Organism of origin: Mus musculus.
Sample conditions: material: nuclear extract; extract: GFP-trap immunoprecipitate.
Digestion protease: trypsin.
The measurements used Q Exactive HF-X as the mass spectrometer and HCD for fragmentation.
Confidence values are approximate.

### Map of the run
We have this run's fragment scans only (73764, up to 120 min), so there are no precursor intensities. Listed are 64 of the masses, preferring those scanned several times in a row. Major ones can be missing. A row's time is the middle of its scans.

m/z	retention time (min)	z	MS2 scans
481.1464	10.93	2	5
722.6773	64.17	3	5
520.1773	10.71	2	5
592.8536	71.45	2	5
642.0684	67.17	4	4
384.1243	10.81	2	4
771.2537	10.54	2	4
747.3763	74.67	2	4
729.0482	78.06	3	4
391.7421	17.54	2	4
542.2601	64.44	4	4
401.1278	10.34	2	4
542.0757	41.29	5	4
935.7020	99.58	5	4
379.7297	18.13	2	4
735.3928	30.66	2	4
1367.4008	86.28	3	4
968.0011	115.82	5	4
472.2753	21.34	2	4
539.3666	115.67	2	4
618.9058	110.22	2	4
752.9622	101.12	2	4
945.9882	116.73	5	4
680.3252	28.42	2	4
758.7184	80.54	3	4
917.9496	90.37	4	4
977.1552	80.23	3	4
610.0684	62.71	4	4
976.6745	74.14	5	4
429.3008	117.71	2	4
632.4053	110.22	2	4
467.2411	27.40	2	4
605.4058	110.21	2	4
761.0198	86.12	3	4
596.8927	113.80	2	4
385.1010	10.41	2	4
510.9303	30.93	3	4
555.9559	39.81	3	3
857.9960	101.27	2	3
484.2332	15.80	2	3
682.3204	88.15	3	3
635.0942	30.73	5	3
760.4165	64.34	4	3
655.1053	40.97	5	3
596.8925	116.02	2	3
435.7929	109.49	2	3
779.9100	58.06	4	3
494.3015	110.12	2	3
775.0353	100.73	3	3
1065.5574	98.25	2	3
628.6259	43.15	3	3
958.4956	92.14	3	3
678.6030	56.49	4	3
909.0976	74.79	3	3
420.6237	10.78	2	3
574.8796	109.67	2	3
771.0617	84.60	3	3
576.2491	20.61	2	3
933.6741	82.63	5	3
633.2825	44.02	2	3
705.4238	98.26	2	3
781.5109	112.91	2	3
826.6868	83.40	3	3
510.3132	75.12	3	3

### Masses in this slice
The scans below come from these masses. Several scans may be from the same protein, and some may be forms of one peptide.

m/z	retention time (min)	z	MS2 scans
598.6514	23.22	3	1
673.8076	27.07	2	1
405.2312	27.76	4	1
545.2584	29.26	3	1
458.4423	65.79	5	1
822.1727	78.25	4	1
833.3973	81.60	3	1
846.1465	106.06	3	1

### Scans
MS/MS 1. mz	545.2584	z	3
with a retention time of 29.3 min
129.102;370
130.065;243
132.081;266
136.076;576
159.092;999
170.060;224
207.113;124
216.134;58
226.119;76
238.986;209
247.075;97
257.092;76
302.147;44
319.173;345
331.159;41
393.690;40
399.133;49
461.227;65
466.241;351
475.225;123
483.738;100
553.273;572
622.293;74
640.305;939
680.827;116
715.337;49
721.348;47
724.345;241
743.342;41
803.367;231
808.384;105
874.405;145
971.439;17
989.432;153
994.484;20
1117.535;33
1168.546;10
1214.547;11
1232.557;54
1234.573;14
Candidates, best first:
#1 WSKDKDAYSSFGSR 99%
Peak labels: 159.092 is immonium W, 640.305 is y6, 136.076 is immonium Y, 553.273 is y5, 466.241 is y4, 319.173 is y3, 724.345 is y13²⁺, 803.367 is y7, 989.432 is y9, 874.405 is y8, 680.827 is y12²⁺, 622.293 is y6-H2O, 216.134 is SK internal, 1232.557 is y11, 715.337 is y13-H2O²⁺, 302.147 is y3-NH3, 331.159 is SKD internal, 743.342 is b6-NH3, 1117.535 is y10, 1214.547 is y11-H2O

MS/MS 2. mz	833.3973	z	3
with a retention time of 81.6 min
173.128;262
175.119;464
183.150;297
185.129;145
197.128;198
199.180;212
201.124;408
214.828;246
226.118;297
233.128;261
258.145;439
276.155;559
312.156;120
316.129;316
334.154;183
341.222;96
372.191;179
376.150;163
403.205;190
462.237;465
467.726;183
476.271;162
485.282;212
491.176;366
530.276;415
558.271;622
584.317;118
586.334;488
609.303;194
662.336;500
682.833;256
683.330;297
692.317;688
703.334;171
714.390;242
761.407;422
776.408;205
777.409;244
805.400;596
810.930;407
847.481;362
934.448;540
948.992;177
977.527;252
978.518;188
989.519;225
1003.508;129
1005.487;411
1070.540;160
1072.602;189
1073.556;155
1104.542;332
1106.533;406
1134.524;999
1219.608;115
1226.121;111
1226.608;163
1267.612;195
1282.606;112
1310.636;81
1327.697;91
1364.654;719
Candidates, best first:
#1 RDFMAALEAEPYDDIVGETVEK 99%
Peak labels: 1134.524 is b10, 1364.654 is y12, 692.317 is b6, 805.400 is b7, 276.155 is y2, 934.448 is b8, 662.336 is y6, 258.145 is y2-H2O, 761.407 is y7, 1005.487 is b9, 201.124 is TV internal, 1106.533 is a10, 491.176 is PYDD internal, 1104.542 is y10, 683.330 is y12²⁺ isotope, 173.128 is TV-CO internal, 682.833 is y12²⁺, 777.409 is a7, 989.519 is y9, 1267.612 is y11, 403.205 is b7²⁺, 467.726 is b8²⁺, 703.334 is PYDDIV internal, 376.150 is PYD internal, 476.271 is y4, 185.129 is AL internal

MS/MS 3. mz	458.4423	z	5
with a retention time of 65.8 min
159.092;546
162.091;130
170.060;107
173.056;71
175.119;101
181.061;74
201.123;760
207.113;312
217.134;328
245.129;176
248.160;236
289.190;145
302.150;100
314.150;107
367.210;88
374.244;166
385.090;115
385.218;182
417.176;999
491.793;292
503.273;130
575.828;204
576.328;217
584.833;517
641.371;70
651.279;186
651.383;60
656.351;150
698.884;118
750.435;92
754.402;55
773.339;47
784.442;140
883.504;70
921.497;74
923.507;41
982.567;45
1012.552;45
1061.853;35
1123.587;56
Candidates, best first:
#1 FSPFGDIQDIWVVRDKHTK 99%
Peak labels: 417.176 is PFGD internal, 159.092 is immonium W, 584.833 is y9²⁺, 217.134 is PF-CO internal, 207.113 is a2, 491.793 is y8²⁺, 248.160 is y2, 576.328 is y9-NH3²⁺, 575.828 is y9-H2O²⁺, 651.279 is b6, 385.218 is y3, 245.129 is PF internal, 784.442 is y6, 698.884 is y11²⁺, 314.150 is b3-H2O, 302.150 is PFG internal, 367.210 is y3-H2O, 173.056 is GD internal, 641.371 is y10²⁺, 883.504 is y7, 754.402 is y12-NH3²⁺, 982.567 is y8

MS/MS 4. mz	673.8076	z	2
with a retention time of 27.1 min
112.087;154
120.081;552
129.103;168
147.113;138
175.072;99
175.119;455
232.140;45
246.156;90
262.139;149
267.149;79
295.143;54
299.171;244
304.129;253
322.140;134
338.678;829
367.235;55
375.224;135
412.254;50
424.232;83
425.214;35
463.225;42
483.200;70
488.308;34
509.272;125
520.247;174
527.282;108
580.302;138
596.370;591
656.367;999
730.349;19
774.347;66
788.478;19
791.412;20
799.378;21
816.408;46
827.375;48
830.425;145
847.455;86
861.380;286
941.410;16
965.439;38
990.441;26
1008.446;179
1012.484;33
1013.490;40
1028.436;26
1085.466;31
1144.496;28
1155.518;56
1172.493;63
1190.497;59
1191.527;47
Candidates, best first:
#1 SSFFSDRGGSGSR 99%
Peak labels: 338.678 is y7²⁺, 120.081 is immonium F, 175.119 is y1, 861.380 is y9-NH3, 304.129 is b3-H2O, 1008.446 is y10-NH3, 520.247 is y6, 112.087 is immonium R-NH3, 322.140 is b3, 175.072 is b2, 267.149 is FF-CO internal, 774.347 is y8-NH3, 1172.493 is b12, 1155.518 is y11-NH3, 295.143 is FF internal, 827.375 is b7, 463.225 is y5, 1085.466 is b11, 1144.496 is a12, 1028.436 is b10, 799.378 is a7, 941.410 is b9

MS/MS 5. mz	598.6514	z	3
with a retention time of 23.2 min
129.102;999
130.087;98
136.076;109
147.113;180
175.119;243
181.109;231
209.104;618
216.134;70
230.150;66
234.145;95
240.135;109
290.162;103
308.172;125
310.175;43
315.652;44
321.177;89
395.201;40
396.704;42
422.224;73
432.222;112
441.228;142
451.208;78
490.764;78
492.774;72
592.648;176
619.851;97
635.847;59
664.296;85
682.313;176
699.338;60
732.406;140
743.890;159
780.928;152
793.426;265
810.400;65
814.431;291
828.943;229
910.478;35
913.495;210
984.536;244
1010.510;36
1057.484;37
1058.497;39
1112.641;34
Candidates, best first:
#1 HAVSEGTKAVTKYTSSK 99%
Peak labels: 129.102 is y1-H2O, 209.104 is b2, 814.431 is y7, 793.426 is y15²⁺, 984.536 is y9, 181.109 is a2, 828.943 is y16²⁺, 913.495 is y8, 147.113 is y1, 682.313 is b7, 592.648 is prec-H2O³⁺, 743.890 is y14²⁺, 441.228 is b9²⁺, 308.172 is b3, 432.222 is b9-H2O²⁺, 136.076 is immonium Y, 290.162 is b3-H2O, 130.087 is y1-NH3, 234.145 is y2, 321.177 is y3, 664.296 is b7-H2O, 490.764 is b10²⁺, 422.224 is y4, 492.774 is y9²⁺, 216.134 is y2-H2O, 230.150 is TK internal, 635.847 is y12²⁺, 396.704 is b8-H2O²⁺, 395.201 is b4, 1112.641 is y10

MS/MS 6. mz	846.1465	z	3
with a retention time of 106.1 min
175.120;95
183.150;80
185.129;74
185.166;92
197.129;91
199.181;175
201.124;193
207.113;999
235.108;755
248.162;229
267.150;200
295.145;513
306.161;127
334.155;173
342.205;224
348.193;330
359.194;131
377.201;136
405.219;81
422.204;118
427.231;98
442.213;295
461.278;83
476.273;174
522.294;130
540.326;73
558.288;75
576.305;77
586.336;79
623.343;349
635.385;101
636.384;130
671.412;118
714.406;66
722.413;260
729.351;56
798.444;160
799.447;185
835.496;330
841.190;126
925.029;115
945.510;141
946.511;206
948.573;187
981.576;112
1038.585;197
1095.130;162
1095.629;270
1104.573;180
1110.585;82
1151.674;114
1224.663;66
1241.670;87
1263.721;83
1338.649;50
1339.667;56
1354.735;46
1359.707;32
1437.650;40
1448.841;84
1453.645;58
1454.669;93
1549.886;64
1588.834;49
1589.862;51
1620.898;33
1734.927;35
Candidates, best first:
#1 SFLLDLLNATGKDSLILVFVETK 99%
Peak labels: 207.113 is a2, 235.108 is b2, 623.343 is y5, 348.193 is b3, 835.496 is y7, 1095.629 is y20²⁺ isotope, 722.413 is y6, 248.162 is y2, 342.205 is LLD internal, 1038.585 is y19²⁺, 201.124 is SL internal, 948.573 is y8, 476.273 is y4, 1095.130 is y20²⁺, 377.201 is y3, 359.194 is y3-H2O, 1151.674 is y21²⁺, 1448.841 is y13, 1263.721 is y11, 461.278 is b4, 576.305 is b5, 558.288 is b5-H2O, 1549.886 is y14

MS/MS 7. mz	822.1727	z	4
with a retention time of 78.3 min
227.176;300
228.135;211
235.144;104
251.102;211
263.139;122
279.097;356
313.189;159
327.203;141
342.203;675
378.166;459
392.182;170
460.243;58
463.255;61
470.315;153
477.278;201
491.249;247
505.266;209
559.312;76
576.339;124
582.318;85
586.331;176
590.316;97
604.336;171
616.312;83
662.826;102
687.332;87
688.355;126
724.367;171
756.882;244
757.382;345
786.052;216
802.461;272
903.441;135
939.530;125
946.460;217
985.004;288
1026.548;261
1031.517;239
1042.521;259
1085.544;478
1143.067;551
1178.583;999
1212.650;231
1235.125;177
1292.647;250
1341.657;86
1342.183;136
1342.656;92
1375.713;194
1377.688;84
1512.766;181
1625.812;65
Candidates, best first:
#1 LLDYVVNIADSNGNTALHYSVSHANFPVVR 99%
Peak labels: 1178.583 is y22²⁺, 342.203 is b3, 1143.067 is y21²⁺, 1085.544 is y20²⁺, 378.166 is DYV internal, 279.097 is DY internal, 757.382 is y13²⁺ isotope, 227.176 is b2, 985.004 is y18²⁺, 802.461 is y7, 1026.548 is y9, 491.249 is LDYV internal, 756.882 is y13²⁺, 1212.650 is y11, 786.052 is y22³⁺, 228.135 is NI internal, 251.102 is YS internal, 505.266 is b4, 1375.713 is y12, 1512.766 is y13, 1235.125 is y23²⁺, 586.331 is b5-H2O, 604.336 is b5, 392.182 is LDY internal, 313.189 is VVN internal, 470.315 is y4, 327.203 is VNI internal, 688.355 is y12²⁺, 939.530 is y8, 576.339 is a5, 263.139 is YV internal, 235.144 is YV-CO internal, 1341.657 is y25²⁺

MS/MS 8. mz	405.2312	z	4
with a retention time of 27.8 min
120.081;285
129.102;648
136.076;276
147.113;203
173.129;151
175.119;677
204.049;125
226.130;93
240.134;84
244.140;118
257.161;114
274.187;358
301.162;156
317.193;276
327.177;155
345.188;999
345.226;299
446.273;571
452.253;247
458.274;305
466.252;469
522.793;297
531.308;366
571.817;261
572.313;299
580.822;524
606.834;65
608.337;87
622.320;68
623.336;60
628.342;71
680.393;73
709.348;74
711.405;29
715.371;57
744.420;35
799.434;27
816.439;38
Candidates, best first:
#1 RSTITSREIQTAVR 99%
Peak labels: 345.188 is b3, 175.119 is y1, 446.273 is y4, 580.822 is y10²⁺, 466.252 is b8²⁺, 274.187 is y2, 458.274 is b4, 572.313 is y10-NH3²⁺, 345.226 is y3, 522.793 is b9²⁺, 317.193 is a3, 571.817 is y10-H2O²⁺, 327.177 is b3-H2O, 244.140 is b2, 257.161 is y2-NH3, 226.130 is b2-H2O, 628.342 is b6-H2O, 799.434 is y7-NH3

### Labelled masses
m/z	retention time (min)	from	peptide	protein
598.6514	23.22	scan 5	HAVSEGTKAVTKYTSSK	H2bc7 (or a close relative)
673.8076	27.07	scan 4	SSFFSDRGGSGSR	D1Pas1
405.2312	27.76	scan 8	RSTITSREIQTAVR	H2bc7 (or a close relative)
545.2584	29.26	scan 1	WSKDKDAYSSFGSR	D1Pas1
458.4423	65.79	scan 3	FSPFGDIQDIWVVRDKHTK	Rbm45
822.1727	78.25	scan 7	LLDYVVNIADSNGNTALHYSVSHANFPVVR	Kank2
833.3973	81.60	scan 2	RDFMAALEAEPYDDIVGETVEK	Map4
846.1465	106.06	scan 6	SFLLDLLNATGKDSLILVFVETK	D1Pas1

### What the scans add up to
- Scans 1, 4 and 6: 3 peptides of Putative ATP-dependent RNA helicase Pl10 (D1Pas1, P16381). These scans cover residues 60-73, 80-92 and 428-450 of its 660 residues.
- Scans 5 and 8: 2 peptides of Histone H2B type 1-F/J/L (H2bc7, P10853). These scans cover residues 87-100 and 110-126 of its 126 residues. Each could also come from a close relative.